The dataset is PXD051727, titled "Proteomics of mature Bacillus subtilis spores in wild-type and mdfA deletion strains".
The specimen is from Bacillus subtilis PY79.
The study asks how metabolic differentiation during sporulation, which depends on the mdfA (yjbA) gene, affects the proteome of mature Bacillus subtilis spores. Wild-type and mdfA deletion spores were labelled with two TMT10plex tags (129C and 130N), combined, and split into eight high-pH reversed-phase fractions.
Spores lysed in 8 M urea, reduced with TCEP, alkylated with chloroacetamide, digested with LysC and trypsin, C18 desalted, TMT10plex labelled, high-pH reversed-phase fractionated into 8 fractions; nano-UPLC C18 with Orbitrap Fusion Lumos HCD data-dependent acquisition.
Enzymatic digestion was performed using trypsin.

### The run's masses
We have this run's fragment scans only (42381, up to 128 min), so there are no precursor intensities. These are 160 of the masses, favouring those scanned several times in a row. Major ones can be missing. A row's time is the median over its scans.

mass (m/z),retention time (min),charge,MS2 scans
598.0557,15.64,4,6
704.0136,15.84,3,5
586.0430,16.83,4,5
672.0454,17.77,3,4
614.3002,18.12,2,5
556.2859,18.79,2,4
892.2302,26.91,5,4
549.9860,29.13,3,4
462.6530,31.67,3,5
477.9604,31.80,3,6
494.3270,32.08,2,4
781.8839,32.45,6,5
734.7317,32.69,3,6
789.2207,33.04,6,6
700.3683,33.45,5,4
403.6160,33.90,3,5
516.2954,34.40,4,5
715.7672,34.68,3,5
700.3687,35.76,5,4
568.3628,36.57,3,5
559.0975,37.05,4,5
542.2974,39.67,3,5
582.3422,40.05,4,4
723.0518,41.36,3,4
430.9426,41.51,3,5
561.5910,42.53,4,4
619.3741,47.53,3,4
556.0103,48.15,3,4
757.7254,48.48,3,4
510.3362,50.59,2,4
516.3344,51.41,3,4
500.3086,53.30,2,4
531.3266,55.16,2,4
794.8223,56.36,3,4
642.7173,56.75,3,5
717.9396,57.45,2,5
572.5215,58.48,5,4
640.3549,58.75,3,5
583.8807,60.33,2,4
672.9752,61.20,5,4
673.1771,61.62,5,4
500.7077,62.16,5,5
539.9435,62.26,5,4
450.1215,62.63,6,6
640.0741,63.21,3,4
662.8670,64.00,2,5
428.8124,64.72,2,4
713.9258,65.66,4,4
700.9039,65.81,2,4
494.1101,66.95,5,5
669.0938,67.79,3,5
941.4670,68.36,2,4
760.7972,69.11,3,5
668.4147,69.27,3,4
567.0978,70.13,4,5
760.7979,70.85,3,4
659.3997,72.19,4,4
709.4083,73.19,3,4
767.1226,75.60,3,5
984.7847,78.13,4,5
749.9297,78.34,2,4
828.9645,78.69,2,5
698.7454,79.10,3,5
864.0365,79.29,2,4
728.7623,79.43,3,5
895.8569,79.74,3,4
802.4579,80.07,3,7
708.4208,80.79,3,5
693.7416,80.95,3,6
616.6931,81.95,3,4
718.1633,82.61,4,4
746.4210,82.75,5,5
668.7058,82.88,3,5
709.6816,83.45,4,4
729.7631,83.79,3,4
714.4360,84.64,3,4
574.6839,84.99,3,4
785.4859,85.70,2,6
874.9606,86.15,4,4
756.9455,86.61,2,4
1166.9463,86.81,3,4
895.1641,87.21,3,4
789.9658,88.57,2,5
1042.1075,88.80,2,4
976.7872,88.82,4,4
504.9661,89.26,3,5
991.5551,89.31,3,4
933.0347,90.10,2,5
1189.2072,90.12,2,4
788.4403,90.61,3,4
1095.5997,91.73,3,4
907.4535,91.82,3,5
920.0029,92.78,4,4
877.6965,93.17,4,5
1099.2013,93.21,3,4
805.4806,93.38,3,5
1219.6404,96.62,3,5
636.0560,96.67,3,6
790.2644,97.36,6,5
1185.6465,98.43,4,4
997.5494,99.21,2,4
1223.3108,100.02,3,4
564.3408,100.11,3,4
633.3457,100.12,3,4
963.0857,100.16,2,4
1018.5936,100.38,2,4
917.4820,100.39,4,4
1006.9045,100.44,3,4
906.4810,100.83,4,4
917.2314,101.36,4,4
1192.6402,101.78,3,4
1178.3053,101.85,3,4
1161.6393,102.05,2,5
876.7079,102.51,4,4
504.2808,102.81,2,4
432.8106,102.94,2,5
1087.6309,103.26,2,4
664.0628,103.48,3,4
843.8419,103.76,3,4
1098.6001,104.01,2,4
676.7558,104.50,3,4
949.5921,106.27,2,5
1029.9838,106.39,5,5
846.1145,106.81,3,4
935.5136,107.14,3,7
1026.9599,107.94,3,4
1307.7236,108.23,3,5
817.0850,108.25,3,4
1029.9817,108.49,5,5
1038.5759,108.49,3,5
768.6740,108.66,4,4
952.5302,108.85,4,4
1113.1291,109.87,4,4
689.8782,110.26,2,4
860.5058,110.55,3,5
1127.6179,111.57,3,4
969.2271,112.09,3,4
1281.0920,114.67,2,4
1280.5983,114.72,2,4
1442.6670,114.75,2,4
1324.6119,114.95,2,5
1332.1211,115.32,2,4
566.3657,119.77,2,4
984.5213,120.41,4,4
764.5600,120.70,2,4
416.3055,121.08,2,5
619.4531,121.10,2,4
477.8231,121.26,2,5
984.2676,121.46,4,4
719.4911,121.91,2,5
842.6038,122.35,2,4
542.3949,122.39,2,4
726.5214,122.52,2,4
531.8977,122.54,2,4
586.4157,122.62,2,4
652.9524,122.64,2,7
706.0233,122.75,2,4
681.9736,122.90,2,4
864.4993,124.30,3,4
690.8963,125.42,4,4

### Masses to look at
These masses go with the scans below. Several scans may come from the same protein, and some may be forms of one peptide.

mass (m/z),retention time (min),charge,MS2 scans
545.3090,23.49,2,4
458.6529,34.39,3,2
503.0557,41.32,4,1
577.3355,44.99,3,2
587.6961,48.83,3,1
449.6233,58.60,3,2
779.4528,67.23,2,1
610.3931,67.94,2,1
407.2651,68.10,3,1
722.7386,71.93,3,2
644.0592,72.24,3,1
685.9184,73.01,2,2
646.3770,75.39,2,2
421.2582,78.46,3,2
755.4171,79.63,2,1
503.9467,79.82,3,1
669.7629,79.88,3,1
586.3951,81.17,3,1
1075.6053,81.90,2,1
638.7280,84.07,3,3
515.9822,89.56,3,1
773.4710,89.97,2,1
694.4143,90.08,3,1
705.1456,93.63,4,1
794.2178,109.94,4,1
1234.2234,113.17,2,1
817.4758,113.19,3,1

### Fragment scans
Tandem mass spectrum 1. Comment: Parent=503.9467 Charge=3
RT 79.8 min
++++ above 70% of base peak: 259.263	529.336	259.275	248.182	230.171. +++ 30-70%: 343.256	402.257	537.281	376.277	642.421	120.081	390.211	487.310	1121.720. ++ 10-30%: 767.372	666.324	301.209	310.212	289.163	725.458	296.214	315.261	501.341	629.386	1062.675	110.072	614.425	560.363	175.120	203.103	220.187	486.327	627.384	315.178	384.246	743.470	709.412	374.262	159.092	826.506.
Peptide matches:
1. [+229.1629]-IWLTTEFTGGR: 99%
Source protein: Putative sugar phosphate isomerase YwlF (ywlF, P39156)
Assigned peaks: 175.120 y(1) | 289.163 y(3) | 390.211 y(4) | 537.281 y(5) | 666.324 y(6) | 767.372 y(7) | 343.256 b(1) | 529.336 b(2) | 642.421 b(3) | 743.470 b(4) | 725.458 b(4)-H2O | 826.506 b(5)-H2O | 315.261 a(1) | 501.341 a(2) | 614.425 a(3) | 203.103 TT internal | 120.081 F immonium | 159.092 W immonium | 230.171 cleaved tag

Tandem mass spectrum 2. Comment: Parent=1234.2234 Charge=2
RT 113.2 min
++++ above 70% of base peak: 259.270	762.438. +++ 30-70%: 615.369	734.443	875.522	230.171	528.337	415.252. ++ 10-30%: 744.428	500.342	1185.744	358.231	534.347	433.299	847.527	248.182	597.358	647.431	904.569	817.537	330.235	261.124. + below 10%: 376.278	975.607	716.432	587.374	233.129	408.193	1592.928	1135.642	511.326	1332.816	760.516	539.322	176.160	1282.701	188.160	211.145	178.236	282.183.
Peptide matches:
1. [+229.1629]-QGISFIPYFPLASGLLTGK[+229.1629]: 99%
Source protein: Uncharacterized oxidoreductase YccK (yccK, P46905)
Assigned peaks: 376.278 y(1) | 433.299 y(2) | 534.347 y(3) | 647.431 y(4) | 760.516 y(5) | 817.537 y(6) | 904.569 y(7) | 975.607 y(8) | 1185.744 y(10) | 1332.816 y(11) | 1592.928 y(13) | 358.231 b(1) | 415.252 b(2) | 528.337 b(3) | 615.369 b(4) | 762.438 b(5) | 875.522 b(6) | 1135.642 b(8) | 1282.701 b(9) | 597.358 b(4)-H2O | 744.428 b(5)-H2O | 330.235 a(1) | 500.342 a(3) | 587.374 a(4) | 734.443 a(5) | 847.527 a(6) | 211.145 IP internal | 233.129 PY-CO internal | 261.124 PY internal | 282.183 PLA internal | 408.193 PYF internal | 539.322 PLASGL internal | 230.171 cleaved tag

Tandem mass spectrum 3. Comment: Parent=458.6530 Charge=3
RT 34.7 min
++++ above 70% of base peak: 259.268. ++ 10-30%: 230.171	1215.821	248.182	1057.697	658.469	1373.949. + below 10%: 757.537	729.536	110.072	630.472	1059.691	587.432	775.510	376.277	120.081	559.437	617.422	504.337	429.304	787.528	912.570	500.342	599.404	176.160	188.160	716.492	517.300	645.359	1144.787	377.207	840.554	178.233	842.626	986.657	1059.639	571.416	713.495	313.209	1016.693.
Peptide matches:
1. [+229.1629]-K[+229.1629]IAVAGK[+229.1629]: 80%
Source protein: Ribonuclease J2 (rnjB, O31760), if the peptide is right
Assigned peaks: 376.277 y(1) | 504.337 y(3) | 787.528 y(6) | 587.432 b(1) | 559.437 a(1) | 1373.949 p | 230.171 cleaved tag

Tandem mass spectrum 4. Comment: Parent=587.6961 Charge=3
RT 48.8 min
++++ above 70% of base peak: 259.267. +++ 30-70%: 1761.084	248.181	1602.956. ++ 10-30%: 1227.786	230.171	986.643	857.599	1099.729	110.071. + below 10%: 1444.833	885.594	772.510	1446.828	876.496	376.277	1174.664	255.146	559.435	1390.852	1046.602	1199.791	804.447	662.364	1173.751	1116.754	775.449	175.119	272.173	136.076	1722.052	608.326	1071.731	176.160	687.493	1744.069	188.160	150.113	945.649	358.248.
Peptide matches:
1. [+229.1629]-K[+229.1629]QGITIQYVPR: 99%
Source protein: Putative TrmH family tRNA/rRNA methyltransferase YacO (yacO, Q06753)
Assigned peaks: 175.119 y(1) | 272.173 y(2) | 662.364 y(5) | 775.449 y(6) | 876.496 y(7) | 1046.602 y(9) | 1174.664 y(10) | 358.248 b(2) 2+ | 772.510 b(3) | 885.594 b(4) | 986.643 b(5) | 1099.729 b(6) | 1227.786 b(7) | 1390.852 b(8) | 255.146 y(2)-NH3 | 559.435 a(1) | 687.493 a(2) | 857.599 a(4) | 1071.731 a(6) | 1199.791 a(7) | 1761.084 p | 136.076 Y immonium | 230.171 cleaved tag

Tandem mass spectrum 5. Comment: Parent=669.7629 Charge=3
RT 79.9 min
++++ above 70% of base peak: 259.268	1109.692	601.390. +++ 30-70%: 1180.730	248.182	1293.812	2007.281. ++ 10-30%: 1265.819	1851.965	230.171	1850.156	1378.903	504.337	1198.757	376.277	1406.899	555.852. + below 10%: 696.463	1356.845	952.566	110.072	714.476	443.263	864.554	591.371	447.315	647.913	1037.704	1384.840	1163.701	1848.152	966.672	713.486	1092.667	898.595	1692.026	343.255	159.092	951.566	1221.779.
Peptide matches:
1. [+229.1629]-LLTRPAIDAIIPGAK[+229.1629]: 99%
Source protein: Uncharacterized oxidoreductase YccK (yccK, P46905)
Assigned peaks: 376.277 y(1) | 447.315 y(2) | 504.337 y(3) | 601.390 y(4) | 714.476 y(5) | 898.595 y(7) | 343.255 b(1) | 713.486 b(4) | 1109.692 b(8) | 1180.730 b(9) | 1293.812 b(10) | 1406.899 b(11) | 696.463 b(4)-NH3 | 864.554 b(6)-NH3 | 1092.667 b(8)-NH3 | 1163.701 b(9)-NH3 | 1265.819 a(10) | 1378.903 a(11) | 2007.281 p | 230.171 cleaved tag

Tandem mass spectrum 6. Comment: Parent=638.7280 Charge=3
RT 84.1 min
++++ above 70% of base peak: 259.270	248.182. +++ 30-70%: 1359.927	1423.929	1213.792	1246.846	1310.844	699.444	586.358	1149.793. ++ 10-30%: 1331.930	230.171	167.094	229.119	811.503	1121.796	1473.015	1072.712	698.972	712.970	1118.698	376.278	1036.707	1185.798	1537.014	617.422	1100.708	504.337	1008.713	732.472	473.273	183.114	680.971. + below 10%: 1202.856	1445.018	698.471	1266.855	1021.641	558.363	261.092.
Peptide matches:
1. [+229.1629]-RK[+229.1629]PM[+15.9949]IIPIIMEV: 90%
Source protein: Ribonuclease J2 (rnjB, O31760)
Assigned peaks: 1100.708 b(5) | 1213.792 b(6) | 1310.844 b(7) | 1423.929 b(8) | 1537.014 b(9) | 229.119 y(2)-H2O | 1036.707 b(5)-CH4SO | 1149.793 b(6)-CH4SO | 1246.846 b(7)-CH4SO | 1359.927 b(8)-CH4SO | 1473.015 b(9)-CH4SO | 1072.712 a(5) | 1185.798 a(6) | 230.171 cleaved tag

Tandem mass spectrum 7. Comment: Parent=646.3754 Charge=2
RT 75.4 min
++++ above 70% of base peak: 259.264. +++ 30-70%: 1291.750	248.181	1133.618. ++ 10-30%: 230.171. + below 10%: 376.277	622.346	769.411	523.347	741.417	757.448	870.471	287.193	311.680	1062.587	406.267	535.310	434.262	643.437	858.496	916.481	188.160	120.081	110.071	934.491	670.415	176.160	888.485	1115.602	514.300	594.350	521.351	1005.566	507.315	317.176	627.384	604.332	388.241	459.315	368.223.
Peptide matches:
1. [+229.1629]-GFTSFFK[+229.1629]: 99%
Source protein: Uncharacterized protein YppG (yppG, P50835)
Assigned peaks: 376.277 y(1) | 523.347 y(2) | 670.415 y(3) | 757.448 y(4) | 858.496 y(5) | 1005.566 y(6) | 287.193 b(1) | 434.262 b(2) | 535.310 b(3) | 622.346 b(4) | 769.411 b(5) | 916.481 b(6) | 604.332 b(4)-H2O | 406.267 a(2) | 507.315 a(3) | 594.350 a(4) | 741.417 a(5) | 888.485 a(6) | 1291.750 p | 120.081 F immonium | 230.171 cleaved tag

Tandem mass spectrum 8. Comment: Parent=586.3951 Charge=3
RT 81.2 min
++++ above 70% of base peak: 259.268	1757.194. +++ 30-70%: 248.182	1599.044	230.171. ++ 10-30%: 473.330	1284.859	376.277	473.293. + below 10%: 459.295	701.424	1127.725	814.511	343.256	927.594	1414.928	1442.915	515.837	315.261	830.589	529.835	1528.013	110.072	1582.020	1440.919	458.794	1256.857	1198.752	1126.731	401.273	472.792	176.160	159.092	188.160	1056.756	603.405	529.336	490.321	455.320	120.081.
Peptide matches:
1. [+229.1629]-LMINLLK[+229.1629]PK[+229.1629]: 99%
Source protein: Ribonuclease J2 (rnjB, O31760)
Assigned peaks: 376.277 y(1) | 473.330 y(2) | 830.589 y(3) | 1056.756 y(5) | 1414.928 y(8) | 343.256 b(1) | 701.424 b(4) | 814.511 b(5) | 927.594 b(6) | 1284.859 b(7) | 455.320 y(2)-H2O | 315.261 a(1) | 1256.857 a(7) | 230.171 cleaved tag

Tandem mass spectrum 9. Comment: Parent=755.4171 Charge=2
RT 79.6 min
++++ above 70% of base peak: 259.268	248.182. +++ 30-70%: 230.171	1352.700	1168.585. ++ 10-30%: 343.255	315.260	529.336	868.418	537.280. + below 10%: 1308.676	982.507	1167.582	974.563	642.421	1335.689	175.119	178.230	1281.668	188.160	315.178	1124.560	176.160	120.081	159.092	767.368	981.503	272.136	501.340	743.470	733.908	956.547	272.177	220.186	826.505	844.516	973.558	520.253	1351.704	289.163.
The same neutral mass as scan 1, at another charge and at about the same time. Recurring here: that scan's b(1), b(2), b(3), b(4), y(1), y(3), y(5) and y(7).
Peptide matches:
1. [+229.1629]-IWLTTEFTGGR: 99%
Source protein: Putative sugar phosphate isomerase YwlF (ywlF, P39156)
Assigned peaks: 175.119 y(1) | 289.163 y(3) | 537.280 y(5) | 767.368 y(7) | 868.418 y(8) | 981.503 y(9) | 1167.582 y(10) | 343.255 b(1) | 529.336 b(2) | 642.421 b(3) | 743.470 b(4) | 844.516 b(5) | 973.558 b(6) | 272.136 y(3)-NH3 | 520.253 y(5)-NH3 | 826.505 b(5)-H2O | 315.260 a(1) | 501.340 a(2) | 120.081 F immonium | 159.092 W immonium | 230.171 cleaved tag

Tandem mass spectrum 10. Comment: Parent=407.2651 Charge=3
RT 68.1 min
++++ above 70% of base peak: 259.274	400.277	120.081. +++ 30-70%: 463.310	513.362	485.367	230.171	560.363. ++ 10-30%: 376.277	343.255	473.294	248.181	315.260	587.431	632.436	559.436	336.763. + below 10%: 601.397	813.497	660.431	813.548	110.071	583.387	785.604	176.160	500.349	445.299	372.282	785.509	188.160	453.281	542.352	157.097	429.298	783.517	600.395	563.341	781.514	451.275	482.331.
Peptide matches:
1. [+229.1629]-LGLFPSK[+229.1629]: 99%
Source protein: Methylthioribose kinase (mtnK, O31663)
Assigned peaks: 376.277 y(1) | 463.310 y(2) | 560.363 y(3) | 343.255 b(1) | 400.277 b(2) | 513.362 b(3) | 660.431 b(4) | 445.299 y(2)-H2O | 542.352 y(3)-H2O | 315.260 a(1) | 372.282 a(2) | 485.367 a(3) | 632.436 a(4) | 120.081 F immonium | 230.171 cleaved tag

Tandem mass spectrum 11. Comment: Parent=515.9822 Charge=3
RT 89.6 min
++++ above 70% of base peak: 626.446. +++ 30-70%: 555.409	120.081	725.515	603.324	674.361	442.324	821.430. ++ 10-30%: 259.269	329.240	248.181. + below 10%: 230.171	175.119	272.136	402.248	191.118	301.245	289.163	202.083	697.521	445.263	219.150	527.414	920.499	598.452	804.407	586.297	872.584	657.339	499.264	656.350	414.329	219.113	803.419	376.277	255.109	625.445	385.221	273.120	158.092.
Peptide matches:
1. [+229.1629]-VIIAVFASNINR: 99%
Source protein: Ribonuclease J2 (rnjB, O31760)
Assigned peaks: 175.119 y(1) | 289.163 y(2) | 402.248 y(3) | 603.324 y(5) | 674.361 y(6) | 821.430 y(7) | 920.499 y(8) | 329.240 b(1) | 442.324 b(2) | 555.409 b(3) | 626.446 b(4) | 725.515 b(5) | 872.584 b(6) | 158.092 y(1)-NH3 | 272.136 y(2)-NH3 | 385.221 y(3)-NH3 | 499.264 y(4)-NH3 | 586.297 y(5)-NH3 | 656.350 y(6)-H2O | 657.339 y(6)-NH3 | 803.419 y(7)-H2O | 804.407 y(7)-NH3 | 301.245 a(1) | 414.329 a(2) | 527.414 a(3) | 598.452 a(4) | 697.521 a(5) | 191.118 FA-CO internal | 202.083 SN internal | 219.113 FA internal | 255.109 ASN-H2O internal | 273.120 ASN internal | 120.081 F immonium | 230.171 cleaved tag

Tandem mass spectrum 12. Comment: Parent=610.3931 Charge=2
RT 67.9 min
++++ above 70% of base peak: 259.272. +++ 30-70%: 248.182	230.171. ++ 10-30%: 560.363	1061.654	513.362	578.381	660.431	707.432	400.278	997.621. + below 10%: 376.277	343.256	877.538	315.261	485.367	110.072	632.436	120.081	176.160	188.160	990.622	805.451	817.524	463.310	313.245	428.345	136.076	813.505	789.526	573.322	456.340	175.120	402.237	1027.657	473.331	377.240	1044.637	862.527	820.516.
The same neutral mass as scan 10, at another charge and at about the same time. Shared peaks include that scan's b(1), b(2), b(3), b(4), y(1), y(2) and y(3).
Peptide matches:
1. [+229.1629]-LGLFPSK[+229.1629]: 99%
Source protein: Methylthioribose kinase (mtnK, O31663)
Assigned peaks: 376.277 y(1) | 463.310 y(2) | 560.363 y(3) | 707.432 y(4) | 820.516 y(5) | 877.538 y(6) | 343.256 b(1) | 400.278 b(2) | 513.362 b(3) | 660.431 b(4) | 315.261 a(1) | 485.367 a(3) | 632.436 a(4) | 120.081 F immonium | 230.171 cleaved tag

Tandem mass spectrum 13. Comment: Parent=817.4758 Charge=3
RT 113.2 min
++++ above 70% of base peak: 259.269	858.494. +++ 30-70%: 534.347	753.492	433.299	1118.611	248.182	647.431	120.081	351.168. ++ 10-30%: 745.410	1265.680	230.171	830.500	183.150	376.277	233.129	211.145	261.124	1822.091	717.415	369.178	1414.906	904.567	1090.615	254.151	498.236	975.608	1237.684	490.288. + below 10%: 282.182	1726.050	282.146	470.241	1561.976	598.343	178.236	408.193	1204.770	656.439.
Compared with scan 2, this peptide measures about 17.03 Da lighter. Recurring here: that scan's y(1), y(2), y(3), y(4), y(7) and y(8). Moved by the same mass: scan 2's b(4) to 598.343, b(5) to 745.410, b(6) to 858.494, b(8) to 1118.611, b(9) to 1265.680.
Peptide matches:
1. [+229.1629]-Q[-17.0265]GISFIPYFPLASGLLTGK[+229.1629]: 70%
Source protein: Uncharacterized oxidoreductase YccK (yccK, P46905), if the peptide is right
Assigned peaks: 376.277 y(1) | 433.299 y(2) | 534.347 y(3) | 647.431 y(4) | 904.567 y(7) | 975.608 y(8) | 598.343 b(4) | 745.410 b(5) | 858.494 b(6) | 1118.611 b(8) | 1265.680 b(9) | 717.415 a(5) | 830.500 a(6) | 1090.615 a(8) | 1237.684 a(9) | 183.150 IP-CO internal | 211.145 IP internal | 233.129 PY-CO internal | 261.124 PY internal | 282.182 PLA internal | 408.193 PYF internal | 120.081 F immonium | 230.171 cleaved tag

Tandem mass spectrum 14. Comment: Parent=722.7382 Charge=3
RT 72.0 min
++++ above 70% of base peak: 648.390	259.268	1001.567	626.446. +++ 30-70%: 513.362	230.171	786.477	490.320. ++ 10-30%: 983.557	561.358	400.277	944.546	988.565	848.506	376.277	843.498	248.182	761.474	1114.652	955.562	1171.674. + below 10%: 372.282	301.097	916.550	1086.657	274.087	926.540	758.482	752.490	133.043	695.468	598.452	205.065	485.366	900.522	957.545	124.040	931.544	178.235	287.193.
Peptide matches:
1. [+229.1629]-GILIC[+57.0215]GTGIGM[+15.9949]SISANK[+229.1629]: 99%
Source protein: Putative sugar phosphate isomerase YwlF (ywlF, P39156)
Assigned peaks: 376.277 y(1) | 490.320 y(2) | 561.358 y(3) | 648.390 y(4) | 761.474 y(5) | 848.506 y(6) | 287.193 b(1) | 400.277 b(2) | 513.362 b(3) | 626.446 b(4) | 786.477 b(5) | 843.498 b(6) | 944.546 b(7) | 1001.567 b(8) | 1114.652 b(9) | 1171.674 b(10) | 931.544 y(7)-CH4SO | 988.565 y(8)-CH4SO | 926.540 b(7)-H2O | 983.557 b(8)-H2O | 372.282 a(2) | 485.366 a(3) | 598.452 a(4) | 758.482 a(5) | 916.550 a(7) | 1086.657 a(9) | 205.065 GM[+15.9949] internal | 133.043 C(cam) immonium | 230.171 cleaved tag

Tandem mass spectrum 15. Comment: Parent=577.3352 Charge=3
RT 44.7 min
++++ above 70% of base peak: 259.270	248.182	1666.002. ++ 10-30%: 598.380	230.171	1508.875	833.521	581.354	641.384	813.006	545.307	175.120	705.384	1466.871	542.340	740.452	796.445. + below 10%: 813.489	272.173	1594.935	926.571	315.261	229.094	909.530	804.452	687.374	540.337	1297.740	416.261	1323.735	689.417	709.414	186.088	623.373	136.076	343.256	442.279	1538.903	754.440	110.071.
Peptide matches:
1. [+229.1629]-LM[+15.9949]NTVLSQPGIRR: 90%
Source protein: Uncharacterized protein YqgO (yqgO, P54492)
Assigned peaks: 175.120 y(1) | 598.380 y(5) | 343.256 b(1) | 705.384 b(4) | 804.452 b(5) | 581.354 y(5)-NH3 | 709.414 y(6)-NH3 | 796.445 y(7)-NH3 | 909.530 y(8)-NH3 | 540.337 b(3)-CH4SO | 641.384 b(4)-CH4SO | 687.374 b(4)-H2O | 740.452 b(5)-CH4SO | 315.261 a(1) | 230.171 cleaved tag

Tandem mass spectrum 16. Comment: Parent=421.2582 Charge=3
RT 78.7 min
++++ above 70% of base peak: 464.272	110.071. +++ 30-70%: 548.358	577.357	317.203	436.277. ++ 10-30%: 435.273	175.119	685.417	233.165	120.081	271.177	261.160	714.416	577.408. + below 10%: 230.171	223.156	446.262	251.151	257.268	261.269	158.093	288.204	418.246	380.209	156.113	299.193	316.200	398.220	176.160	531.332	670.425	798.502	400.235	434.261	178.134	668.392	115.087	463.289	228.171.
Peptide matches:
1. [+229.1629]-SFIHLFLR: 99%
Source protein: Uncharacterized protein YqgO (yqgO, P54492)
Assigned peaks: 175.119 y(1) | 288.204 y(2) | 435.273 y(3) | 548.358 y(4) | 685.417 y(5) | 798.502 y(6) | 317.203 b(1) | 464.272 b(2) | 577.357 b(3) | 714.416 b(4) | 158.093 y(1)-NH3 | 271.177 y(2)-NH3 | 418.246 y(3)-NH3 | 531.332 y(4)-NH3 | 668.392 y(5)-NH3 | 446.262 b(2)-H2O | 436.277 a(2) | 223.156 IH-CO internal | 233.165 FI-CO internal | 251.151 IH internal | 261.160 FI internal | 398.220 FIH internal | 110.071 H immonium | 120.081 F immonium | 230.171 cleaved tag

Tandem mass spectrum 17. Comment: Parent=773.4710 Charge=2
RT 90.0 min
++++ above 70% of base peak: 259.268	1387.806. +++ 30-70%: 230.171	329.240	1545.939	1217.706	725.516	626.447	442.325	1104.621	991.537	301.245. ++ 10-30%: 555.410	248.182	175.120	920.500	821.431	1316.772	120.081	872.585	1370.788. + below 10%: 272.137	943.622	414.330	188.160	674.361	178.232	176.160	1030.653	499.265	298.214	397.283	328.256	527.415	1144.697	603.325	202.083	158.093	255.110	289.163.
The same neutral mass as scan 11, in a different charge state and at about the same time. Recurring here: scan 11's b(5), b(6), y(1), y(2), y(5), y(6), y(7) and y(8).
Peptide matches:
1. [+229.1629]-VIIAVFASNINR: 99%
Source protein: Ribonuclease J2 (rnjB, O31760)
Assigned peaks: 175.120 y(1) | 289.163 y(2) | 603.325 y(5) | 674.361 y(6) | 821.431 y(7) | 920.500 y(8) | 991.537 y(9) | 1104.621 y(10) | 1217.706 y(11) | 329.240 b(1) | 442.325 b(2) | 555.410 b(3) | 626.447 b(4) | 725.516 b(5) | 872.585 b(6) | 943.622 b(7) | 1030.653 b(8) | 1144.697 b(9) | 158.093 y(1)-NH3 | 272.137 y(2)-NH3 | 499.265 y(4)-NH3 | 301.245 a(1) | 414.330 a(2) | 527.415 a(3) | 1545.939 p | 202.083 SN internal | 298.214 IIA internal | 397.283 IIAV internal | 120.081 F immonium | 230.171 cleaved tag

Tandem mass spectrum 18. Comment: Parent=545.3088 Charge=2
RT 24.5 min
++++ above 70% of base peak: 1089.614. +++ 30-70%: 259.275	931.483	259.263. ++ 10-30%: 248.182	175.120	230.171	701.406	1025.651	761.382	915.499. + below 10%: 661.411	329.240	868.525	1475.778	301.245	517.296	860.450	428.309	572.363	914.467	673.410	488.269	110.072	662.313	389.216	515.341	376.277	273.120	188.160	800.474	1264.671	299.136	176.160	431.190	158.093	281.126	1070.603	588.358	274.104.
Peptide matches:
1. [+229.1629]-VVSGEVDR: 99%
Source protein: Putative sugar phosphate isomerase YwlF (ywlF, P39156)
Assigned peaks: 175.120 y(1) | 389.216 y(3) | 662.313 y(6) | 761.382 y(7) | 329.240 b(1) | 428.309 b(2) | 515.341 b(3) | 572.363 b(4) | 701.406 b(5) | 800.474 b(6) | 915.499 b(7) | 158.093 y(1)-NH3 | 273.120 y(2)-NH3 | 301.245 a(1) | 673.410 a(5) | 1089.614 p | 274.104 SGE internal | 230.171 cleaved tag

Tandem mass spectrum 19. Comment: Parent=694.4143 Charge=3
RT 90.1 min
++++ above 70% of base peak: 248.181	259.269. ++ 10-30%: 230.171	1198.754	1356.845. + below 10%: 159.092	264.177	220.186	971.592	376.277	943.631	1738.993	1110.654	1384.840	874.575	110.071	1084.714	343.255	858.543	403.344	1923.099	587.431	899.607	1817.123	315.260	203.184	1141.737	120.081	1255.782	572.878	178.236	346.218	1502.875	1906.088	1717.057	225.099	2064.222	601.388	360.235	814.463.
Peptide matches:
1. [+229.1629]-IPFIRN[+0.9840]K[+229.1629]FIQQAF: 35%
Source protein: Uncharacterized protein YqgO (yqgO, P54492), if the peptide is right
Assigned peaks: 1110.654 y(7) | 1738.993 y(12) | 343.255 b(1) | 971.592 b(6) | 1717.057 b(10) | 315.260 a(1) | 120.081 F immonium | 230.171 cleaved tag

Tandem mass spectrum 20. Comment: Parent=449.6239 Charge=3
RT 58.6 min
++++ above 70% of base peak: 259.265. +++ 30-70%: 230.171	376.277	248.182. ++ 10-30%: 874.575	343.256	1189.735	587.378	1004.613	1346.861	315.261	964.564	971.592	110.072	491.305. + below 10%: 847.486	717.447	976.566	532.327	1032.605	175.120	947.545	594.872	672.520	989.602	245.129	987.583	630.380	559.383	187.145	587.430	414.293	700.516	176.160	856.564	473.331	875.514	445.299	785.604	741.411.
Peptide matches:
1. [+229.1629]-IPFIRN[+0.9840]K[+229.1629]: 98%
Source protein: Uncharacterized protein YqgO (yqgO, P54492)
Assigned peaks: 376.277 y(1) | 491.305 y(2) | 1004.613 y(6) | 343.256 b(1) | 587.378 b(3) | 856.564 b(5) | 971.592 b(6) | 630.380 y(3)-NH3 | 987.583 y(6)-NH3 | 315.261 a(1) | 559.383 a(3) | 1346.861 p | 230.171 cleaved tag

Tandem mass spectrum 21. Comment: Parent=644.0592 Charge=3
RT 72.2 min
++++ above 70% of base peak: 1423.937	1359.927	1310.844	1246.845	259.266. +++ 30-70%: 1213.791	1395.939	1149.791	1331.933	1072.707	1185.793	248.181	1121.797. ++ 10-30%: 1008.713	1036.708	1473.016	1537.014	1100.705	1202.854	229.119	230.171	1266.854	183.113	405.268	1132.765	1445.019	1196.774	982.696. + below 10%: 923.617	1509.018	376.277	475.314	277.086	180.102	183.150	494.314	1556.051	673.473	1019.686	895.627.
Compared with scan 6, this peptide measures about 15.99 Da heavier. Recurring here: scan 6's b(5), b(6), b(7), b(8) and b(9).
Peptide matches:
1. [+229.1629]-RK[+229.1629]PM[+15.9949]IIPIIM[+15.9949]EV: 99%
Source protein: Ribonuclease J2 (rnjB, O31760)
Assigned peaks: 494.314 b(4) 2+ | 1100.705 b(5) | 1213.791 b(6) | 1310.844 b(7) | 1423.937 b(8) | 1537.014 b(9) | 229.119 y(2)-H2O | 923.617 b(4)-CH4SO | 1036.708 b(5)-CH4SO | 1149.791 b(6)-CH4SO | 1196.774 b(6)-NH3 | 1246.845 b(7)-CH4SO | 1359.927 b(8)-CH4SO | 1473.016 b(9)-CH4SO | 1072.707 a(5) | 1185.793 a(6) | 1395.939 a(8) | 1509.018 a(9) | 230.171 cleaved tag

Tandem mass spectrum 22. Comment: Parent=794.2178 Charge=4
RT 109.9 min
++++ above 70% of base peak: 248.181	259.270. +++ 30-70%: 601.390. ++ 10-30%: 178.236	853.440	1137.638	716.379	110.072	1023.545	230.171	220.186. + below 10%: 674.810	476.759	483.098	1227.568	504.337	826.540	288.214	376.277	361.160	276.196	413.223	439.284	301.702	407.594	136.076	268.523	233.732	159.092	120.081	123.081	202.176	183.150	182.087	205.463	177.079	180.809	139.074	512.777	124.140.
Peptide matches:
1. [+229.1629]-QADTAHVALAWLLTRPAIDAIIPGAK[+229.1629] via the M+3 peak: 90%
Source protein: Uncharacterized oxidoreductase YccK (yccK, P46905)
Assigned peaks: 376.277 y(1) | 504.337 y(3) | 601.390 y(4) | 716.379 b(5) | 853.440 b(6) | 476.759 b(7) 2+ | 1023.545 b(8) | 110.072 H immonium | 159.092 W immonium | 230.171 cleaved tag

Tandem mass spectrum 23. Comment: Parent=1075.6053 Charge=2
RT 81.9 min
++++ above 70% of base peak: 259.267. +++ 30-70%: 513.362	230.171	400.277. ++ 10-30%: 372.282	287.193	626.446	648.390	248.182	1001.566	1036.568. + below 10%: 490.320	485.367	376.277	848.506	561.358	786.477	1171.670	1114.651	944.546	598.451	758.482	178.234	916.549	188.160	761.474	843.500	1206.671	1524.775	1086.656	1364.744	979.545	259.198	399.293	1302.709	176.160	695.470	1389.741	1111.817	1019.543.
Compared with scan 14, the neutral mass is about 16.00 Da lighter. The peaks in common include that scan's b(9), b(10), y(1), y(2), y(3), y(4), y(5) and y(6).
Peptide matches:
1. [+229.1629]-GILIC[+57.0215]GTGIGMSISANK[+229.1629]: 99%
Source protein: Putative sugar phosphate isomerase YwlF (ywlF, P39156)
Assigned peaks: 376.277 y(1) | 490.320 y(2) | 561.358 y(3) | 648.390 y(4) | 761.474 y(5) | 848.506 y(6) | 979.545 y(7) | 1036.568 y(8) | 1206.671 y(10) | 1364.744 y(12) | 1524.775 y(13) | 287.193 b(1) | 400.277 b(2) | 513.362 b(3) | 626.446 b(4) | 786.477 b(5) | 843.500 b(6) | 944.546 b(7) | 1001.566 b(8) | 1114.651 b(9) | 1171.670 b(10) | 1302.709 b(11) | 1389.741 b(12) | 1019.543 y(8)-NH3 | 259.198 a(1) | 372.282 a(2) | 485.367 a(3) | 598.451 a(4) | 758.482 a(5) | 916.549 a(7) | 1086.656 a(9) | 230.171 cleaved tag

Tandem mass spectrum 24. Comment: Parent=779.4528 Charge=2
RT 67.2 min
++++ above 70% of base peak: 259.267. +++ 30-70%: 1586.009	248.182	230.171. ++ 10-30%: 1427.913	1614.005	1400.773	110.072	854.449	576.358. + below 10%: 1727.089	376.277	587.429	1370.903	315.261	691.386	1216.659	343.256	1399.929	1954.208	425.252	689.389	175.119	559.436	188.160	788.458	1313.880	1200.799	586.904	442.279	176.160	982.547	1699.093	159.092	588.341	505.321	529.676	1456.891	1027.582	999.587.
Peptide matches:
1. [+229.1629]-LMNTVLSQPGIR: 90%
Source protein: Uncharacterized protein YqgO (yqgO, P54492)
Assigned peaks: 175.119 y(1) | 442.279 y(4) | 343.256 b(1) | 588.341 b(3) | 689.389 b(4) | 788.458 b(5) | 425.252 y(4)-NH3 | 315.261 a(1) | 230.171 cleaved tag

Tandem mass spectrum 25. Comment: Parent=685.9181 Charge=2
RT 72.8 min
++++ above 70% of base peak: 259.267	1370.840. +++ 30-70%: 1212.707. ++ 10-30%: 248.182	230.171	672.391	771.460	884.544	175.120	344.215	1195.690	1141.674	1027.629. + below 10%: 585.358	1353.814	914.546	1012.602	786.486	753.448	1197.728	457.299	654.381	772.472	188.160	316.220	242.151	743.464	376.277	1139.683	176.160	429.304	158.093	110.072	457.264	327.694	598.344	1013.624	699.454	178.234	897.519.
Peptide matches:
1. [+229.1629]-NLQSVLQLAR: 99%
Source protein: Ribonuclease J2 (rnjB, O31760)
Assigned peaks: 175.120 y(1) | 699.454 y(6) | 786.486 y(7) | 914.546 y(8) | 1027.629 y(9) | 344.215 b(1) | 457.299 b(2) | 585.358 b(3) | 672.391 b(4) | 771.460 b(5) | 884.544 b(6) | 1012.602 b(7) | 158.093 y(1)-NH3 | 897.519 y(8)-NH3 | 654.381 b(4)-H2O | 753.448 b(5)-H2O | 316.220 a(1) | 429.304 a(2) | 743.464 a(5) | 1370.840 p | 230.171 cleaved tag

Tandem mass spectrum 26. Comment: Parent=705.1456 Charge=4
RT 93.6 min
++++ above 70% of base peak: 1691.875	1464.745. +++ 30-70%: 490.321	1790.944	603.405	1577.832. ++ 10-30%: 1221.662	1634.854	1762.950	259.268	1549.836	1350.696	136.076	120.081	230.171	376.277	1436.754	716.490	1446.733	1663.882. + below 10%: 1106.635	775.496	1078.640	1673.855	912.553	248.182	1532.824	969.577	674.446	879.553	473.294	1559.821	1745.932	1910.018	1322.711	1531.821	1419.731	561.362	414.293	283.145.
Peptide matches:
1. [+229.1629]-AIFLTHGHDENIGGVFYLLNK[+229.1629] via the M+1 peak: 99%
Source protein: Ribonuclease J2 (rnjB, O31760)
Assigned peaks: 376.277 y(1) | 490.321 y(2) | 603.405 y(3) | 716.490 y(4) | 879.553 y(5) | 414.293 b(2) | 561.362 b(3) | 674.446 b(4) | 775.496 b(5) | 912.553 b(6) | 969.577 b(7) | 1106.635 b(8) | 1221.662 b(9) | 1350.696 b(10) | 1464.745 b(11) | 1577.832 b(12) | 1634.854 b(13) | 1691.875 b(14) | 1790.944 b(15) | 473.294 y(2)-NH3 | 1446.733 b(11)-H2O | 1559.821 b(12)-H2O | 1673.855 b(14)-H2O | 1078.640 a(8) | 1322.711 a(10) | 1436.754 a(11) | 1549.836 a(12) | 1663.882 a(14) | 1762.950 a(15) | 120.081 F immonium | 136.076 Y immonium | 230.171 cleaved tag

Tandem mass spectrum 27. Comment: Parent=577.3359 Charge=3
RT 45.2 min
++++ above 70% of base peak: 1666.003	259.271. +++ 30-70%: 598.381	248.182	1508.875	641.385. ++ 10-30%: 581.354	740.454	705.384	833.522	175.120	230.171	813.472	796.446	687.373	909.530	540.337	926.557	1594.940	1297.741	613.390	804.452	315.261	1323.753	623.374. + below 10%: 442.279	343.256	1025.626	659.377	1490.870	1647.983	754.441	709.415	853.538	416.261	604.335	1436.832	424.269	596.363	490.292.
Same precursor as scan 15. The peaks in common include that scan's b(1), b(4), b(5), y(1) and y(5).
Peptide matches:
1. [+229.1629]-LM[+15.9949]NTVLSQPGIRR: 99%
Source protein: Uncharacterized protein YqgO (yqgO, P54492)
Assigned peaks: 175.120 y(1) | 598.381 y(5) | 813.472 y(7) | 926.557 y(8) | 1025.626 y(9) | 343.256 b(1) | 490.292 b(2) | 604.335 b(3) | 705.384 b(4) | 804.452 b(5) | 581.354 y(5)-NH3 | 709.415 y(6)-NH3 | 796.446 y(7)-NH3 | 909.530 y(8)-NH3 | 1323.753 y(12)-CH4SO | 540.337 b(3)-CH4SO | 641.385 b(4)-CH4SO | 687.373 b(4)-H2O | 740.454 b(5)-CH4SO | 853.538 b(6)-CH4SO | 315.261 a(1) | 424.269 PGIR internal | 230.171 cleaved tag

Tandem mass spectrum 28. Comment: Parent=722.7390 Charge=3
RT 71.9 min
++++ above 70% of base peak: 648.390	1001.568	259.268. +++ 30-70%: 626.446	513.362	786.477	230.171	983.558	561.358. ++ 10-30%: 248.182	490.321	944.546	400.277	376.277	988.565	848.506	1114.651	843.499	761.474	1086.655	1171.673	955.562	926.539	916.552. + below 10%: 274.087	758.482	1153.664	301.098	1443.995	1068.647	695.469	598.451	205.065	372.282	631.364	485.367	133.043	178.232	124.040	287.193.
Same precursor as scan 14 and at about the same time. Recurring here: scan 14's b(9), b(10), y(1), y(2), y(3), y(4), y(5) and y(6).
Peptide matches:
1. [+229.1629]-GILIC[+57.0215]GTGIGM[+15.9949]SISANK[+229.1629]: 99%
Source protein: Putative sugar phosphate isomerase YwlF (ywlF, P39156)
Assigned peaks: 376.277 y(1) | 490.321 y(2) | 561.358 y(3) | 648.390 y(4) | 761.474 y(5) | 848.506 y(6) | 287.193 b(1) | 400.277 b(2) | 513.362 b(3) | 626.446 b(4) | 786.477 b(5) | 843.499 b(6) | 944.546 b(7) | 1001.568 b(8) | 1114.651 b(9) | 1171.673 b(10) | 631.364 y(4)-NH3 | 988.565 y(8)-CH4SO | 926.539 b(7)-H2O | 983.558 b(8)-H2O | 1153.664 b(10)-H2O | 372.282 a(2) | 485.367 a(3) | 598.451 a(4) | 758.482 a(5) | 916.552 a(7) | 1086.655 a(9) | 205.065 GM[+15.9949] internal | 133.043 C(cam) immonium | 230.171 cleaved tag

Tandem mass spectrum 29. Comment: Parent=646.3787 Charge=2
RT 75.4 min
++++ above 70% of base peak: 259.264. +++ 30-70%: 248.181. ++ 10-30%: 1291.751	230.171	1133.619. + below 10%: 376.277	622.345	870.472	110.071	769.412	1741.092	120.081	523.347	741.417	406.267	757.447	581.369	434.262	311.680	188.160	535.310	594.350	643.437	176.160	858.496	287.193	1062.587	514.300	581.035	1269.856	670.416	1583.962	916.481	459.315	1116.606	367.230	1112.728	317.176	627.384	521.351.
Same precursor as scan 7 and at about the same time. The peaks in common include scan 7's b(4), b(5), b(6), y(1), y(2), y(3), y(4) and y(5).
Peptide matches:
1. [+229.1629]-GFTSFFK[+229.1629]: 99%
Source protein: Uncharacterized protein YppG (yppG, P50835)
Assigned peaks: 376.277 y(1) | 523.347 y(2) | 670.416 y(3) | 757.447 y(4) | 858.496 y(5) | 287.193 b(1) | 434.262 b(2) | 535.310 b(3) | 622.345 b(4) | 769.412 b(5) | 916.481 b(6) | 406.267 a(2) | 594.350 a(4) | 741.417 a(5) | 1291.751 p | 120.081 F immonium | 230.171 cleaved tag

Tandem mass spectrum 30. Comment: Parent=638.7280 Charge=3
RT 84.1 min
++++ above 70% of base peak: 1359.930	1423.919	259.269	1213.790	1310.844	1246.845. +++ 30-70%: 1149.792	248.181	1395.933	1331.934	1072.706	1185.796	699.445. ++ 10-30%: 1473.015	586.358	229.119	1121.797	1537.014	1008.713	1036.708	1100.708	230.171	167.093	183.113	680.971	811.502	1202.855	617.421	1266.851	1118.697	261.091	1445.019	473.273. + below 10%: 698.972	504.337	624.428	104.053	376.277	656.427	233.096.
The same precursor as scan 6 and at about the same time. Shared peaks include scan 6's b(5), b(6), b(7), b(8) and b(9).
Peptide matches:
1. [+229.1629]-RK[+229.1629]PM[+15.9949]IIPIIMEV: 90%
Source protein: Ribonuclease J2 (rnjB, O31760)
Assigned peaks: 1100.708 b(5) | 1213.790 b(6) | 1310.844 b(7) | 1423.919 b(8) | 1537.014 b(9) | 229.119 y(2)-H2O | 1036.708 b(5)-CH4SO | 1149.792 b(6)-CH4SO | 1246.845 b(7)-CH4SO | 1359.930 b(8)-CH4SO | 1473.015 b(9)-CH4SO | 1072.706 a(5) | 1185.796 a(6) | 1395.933 a(8) | 104.053 M immonium | 230.171 cleaved tag

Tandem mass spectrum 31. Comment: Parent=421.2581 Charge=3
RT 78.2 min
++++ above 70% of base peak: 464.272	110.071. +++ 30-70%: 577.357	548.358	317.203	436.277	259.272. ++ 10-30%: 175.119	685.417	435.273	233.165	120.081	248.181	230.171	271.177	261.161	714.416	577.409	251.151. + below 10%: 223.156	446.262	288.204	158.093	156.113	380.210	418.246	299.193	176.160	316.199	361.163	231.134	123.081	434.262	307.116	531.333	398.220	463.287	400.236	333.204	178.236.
Same precursor as scan 16. Shared peaks include that scan's b(2), b(3), b(4), y(1), y(2), y(3), y(4) and y(5).
Peptide matches:
1. [+229.1629]-SFIHLFLR: 99%
Source protein: Uncharacterized protein YqgO (yqgO, P54492)
Assigned peaks: 175.119 y(1) | 288.204 y(2) | 435.273 y(3) | 548.358 y(4) | 685.417 y(5) | 317.203 b(1) | 464.272 b(2) | 577.357 b(3) | 714.416 b(4) | 158.093 y(1)-NH3 | 271.177 y(2)-NH3 | 418.246 y(3)-NH3 | 531.333 y(4)-NH3 | 446.262 b(2)-H2O | 436.277 a(2) | 223.156 IH-CO internal | 233.165 FI-CO internal | 251.151 IH internal | 261.161 FI internal | 398.220 FIH internal | 110.071 H immonium | 120.081 F immonium | 230.171 cleaved tag

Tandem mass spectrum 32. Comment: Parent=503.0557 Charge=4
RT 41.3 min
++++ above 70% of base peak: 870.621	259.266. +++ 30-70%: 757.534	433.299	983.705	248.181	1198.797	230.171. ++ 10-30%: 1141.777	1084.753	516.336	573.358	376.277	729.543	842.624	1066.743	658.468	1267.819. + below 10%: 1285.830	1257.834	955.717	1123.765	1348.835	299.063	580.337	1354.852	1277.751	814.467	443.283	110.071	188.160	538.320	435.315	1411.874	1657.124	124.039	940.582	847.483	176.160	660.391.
Peptide matches:
1. [+229.1629]-K[+229.1629]AVIITGGSSGM[+15.9949]GK[+229.1629]: 99%
Source protein: Probable 2,4-dienoyl-CoA reductase [(2E)-enoyl-CoA-producing] (fadH, O34717)
Assigned peaks: 376.277 y(1) | 433.299 y(2) | 580.337 y(3) | 658.468 b(2) | 757.534 b(3) | 870.621 b(4) | 983.705 b(5) | 1084.753 b(6) | 1141.777 b(7) | 1198.797 b(8) | 1285.830 b(9) | 516.336 y(3)-CH4SO | 573.358 y(4)-CH4SO | 660.391 y(5)-CH4SO | 1066.743 b(6)-H2O | 1123.765 b(7)-H2O | 1267.819 b(9)-H2O | 1354.852 b(10)-H2O | 1411.874 b(11)-H2O | 729.543 a(3) | 842.624 a(4) | 955.717 a(5) | 1257.834 a(9) | 230.171 cleaved tag

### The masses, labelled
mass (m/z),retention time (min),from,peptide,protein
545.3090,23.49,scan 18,[+229.1629]-VVSGEVDR,ywlF
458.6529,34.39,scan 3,[+229.1629]-K[+229.1629]IAVAGK[+229.1629] (uncertain),"rnjB, if the peptide is right"
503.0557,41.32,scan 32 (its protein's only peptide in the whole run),[+229.1629]-K[+229.1629]AVIITGGSSGM[+15.9949]GK[+229.1629],fadH (rests on one peptide)
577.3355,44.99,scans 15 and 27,[+229.1629]-LM[+15.9949]NTVLSQPGIRR,yqgO
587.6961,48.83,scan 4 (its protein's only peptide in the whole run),[+229.1629]-K[+229.1629]QGITIQYVPR,yacO (rests on one peptide)
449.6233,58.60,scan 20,[+229.1629]-IPFIRN[+0.9840]K[+229.1629],yqgO
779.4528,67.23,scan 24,[+229.1629]-LMNTVLSQPGIR,yqgO
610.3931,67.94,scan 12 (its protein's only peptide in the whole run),[+229.1629]-LGLFPSK[+229.1629],mtnK (rests on one peptide)
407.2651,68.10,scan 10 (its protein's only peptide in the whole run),[+229.1629]-LGLFPSK[+229.1629],mtnK (rests on one peptide)
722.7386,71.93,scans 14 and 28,[+229.1629]-GILIC[+57.0215]GTGIGM[+15.9949]SISANK[+229.1629],ywlF
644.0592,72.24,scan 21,[+229.1629]-RK[+229.1629]PM[+15.9949]IIPIIM[+15.9949]EV,rnjB
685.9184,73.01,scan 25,[+229.1629]-NLQSVLQLAR,rnjB
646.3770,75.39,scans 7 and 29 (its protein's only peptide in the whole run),[+229.1629]-GFTSFFK[+229.1629],yppG (rests on one peptide)
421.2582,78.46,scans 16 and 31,[+229.1629]-SFIHLFLR,yqgO
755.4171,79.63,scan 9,[+229.1629]-IWLTTEFTGGR,ywlF
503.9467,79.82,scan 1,[+229.1629]-IWLTTEFTGGR,ywlF
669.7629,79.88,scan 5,[+229.1629]-LLTRPAIDAIIPGAK[+229.1629],yccK
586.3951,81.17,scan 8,[+229.1629]-LMINLLK[+229.1629]PK[+229.1629],rnjB
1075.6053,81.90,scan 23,[+229.1629]-GILIC[+57.0215]GTGIGMSISANK[+229.1629],ywlF
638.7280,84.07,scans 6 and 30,[+229.1629]-RK[+229.1629]PM[+15.9949]IIPIIMEV,rnjB
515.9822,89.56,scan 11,[+229.1629]-VIIAVFASNINR,rnjB
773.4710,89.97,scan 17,[+229.1629]-VIIAVFASNINR,rnjB
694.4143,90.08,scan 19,[+229.1629]-IPFIRN[+0.9840]K[+229.1629]FIQQAF (only a guess),"yqgO, if the peptide is right"
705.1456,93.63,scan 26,[+229.1629]-AIFLTHGHDENIGGVFYLLNK[+229.1629] via the M+1 peak,rnjB
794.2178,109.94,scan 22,[+229.1629]-QADTAHVALAWLLTRPAIDAIIPGAK[+229.1629] via the M+3 peak,yccK
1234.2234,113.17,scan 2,[+229.1629]-QGISFIPYFPLASGLLTGK[+229.1629],yccK
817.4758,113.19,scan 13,[+229.1629]-Q[-17.0265]GISFIPYFPLASGLLTGK[+229.1629] (uncertain),"yccK, if the peptide is right"

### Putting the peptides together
- Scans 1, 9, 14, 18, 23 and 28: 3 peptides of Putative sugar phosphate isomerase YwlF (ywlF, P39156). These scans cover residues 54-78 and 123-133 of its 149 residues.
- Scans 2, 5 and 22: 3 peptides of Uncharacterized oxidoreductase YccK (yccK, P46905). These scans cover residues 198-216 and 256-281 of its 310 residues. Scan 13 may belong here too.
- Scans 6, 8, 11, 17, 21, 25, 26 and 30: 5 peptides of Ribonuclease J2 (rnjB, O31760). These scans cover residues 69-89, 227-238, 259-268, 376-384 and 544-555 of its 555 residues. Scan 3 may belong here too.
- Scans 15, 16, 20, 24, 27 and 31: 4 peptides of Uncharacterized protein YqgO (yqgO, P54492). These scans cover residues 24-51 of its 57 residues. Scan 19 may belong here too.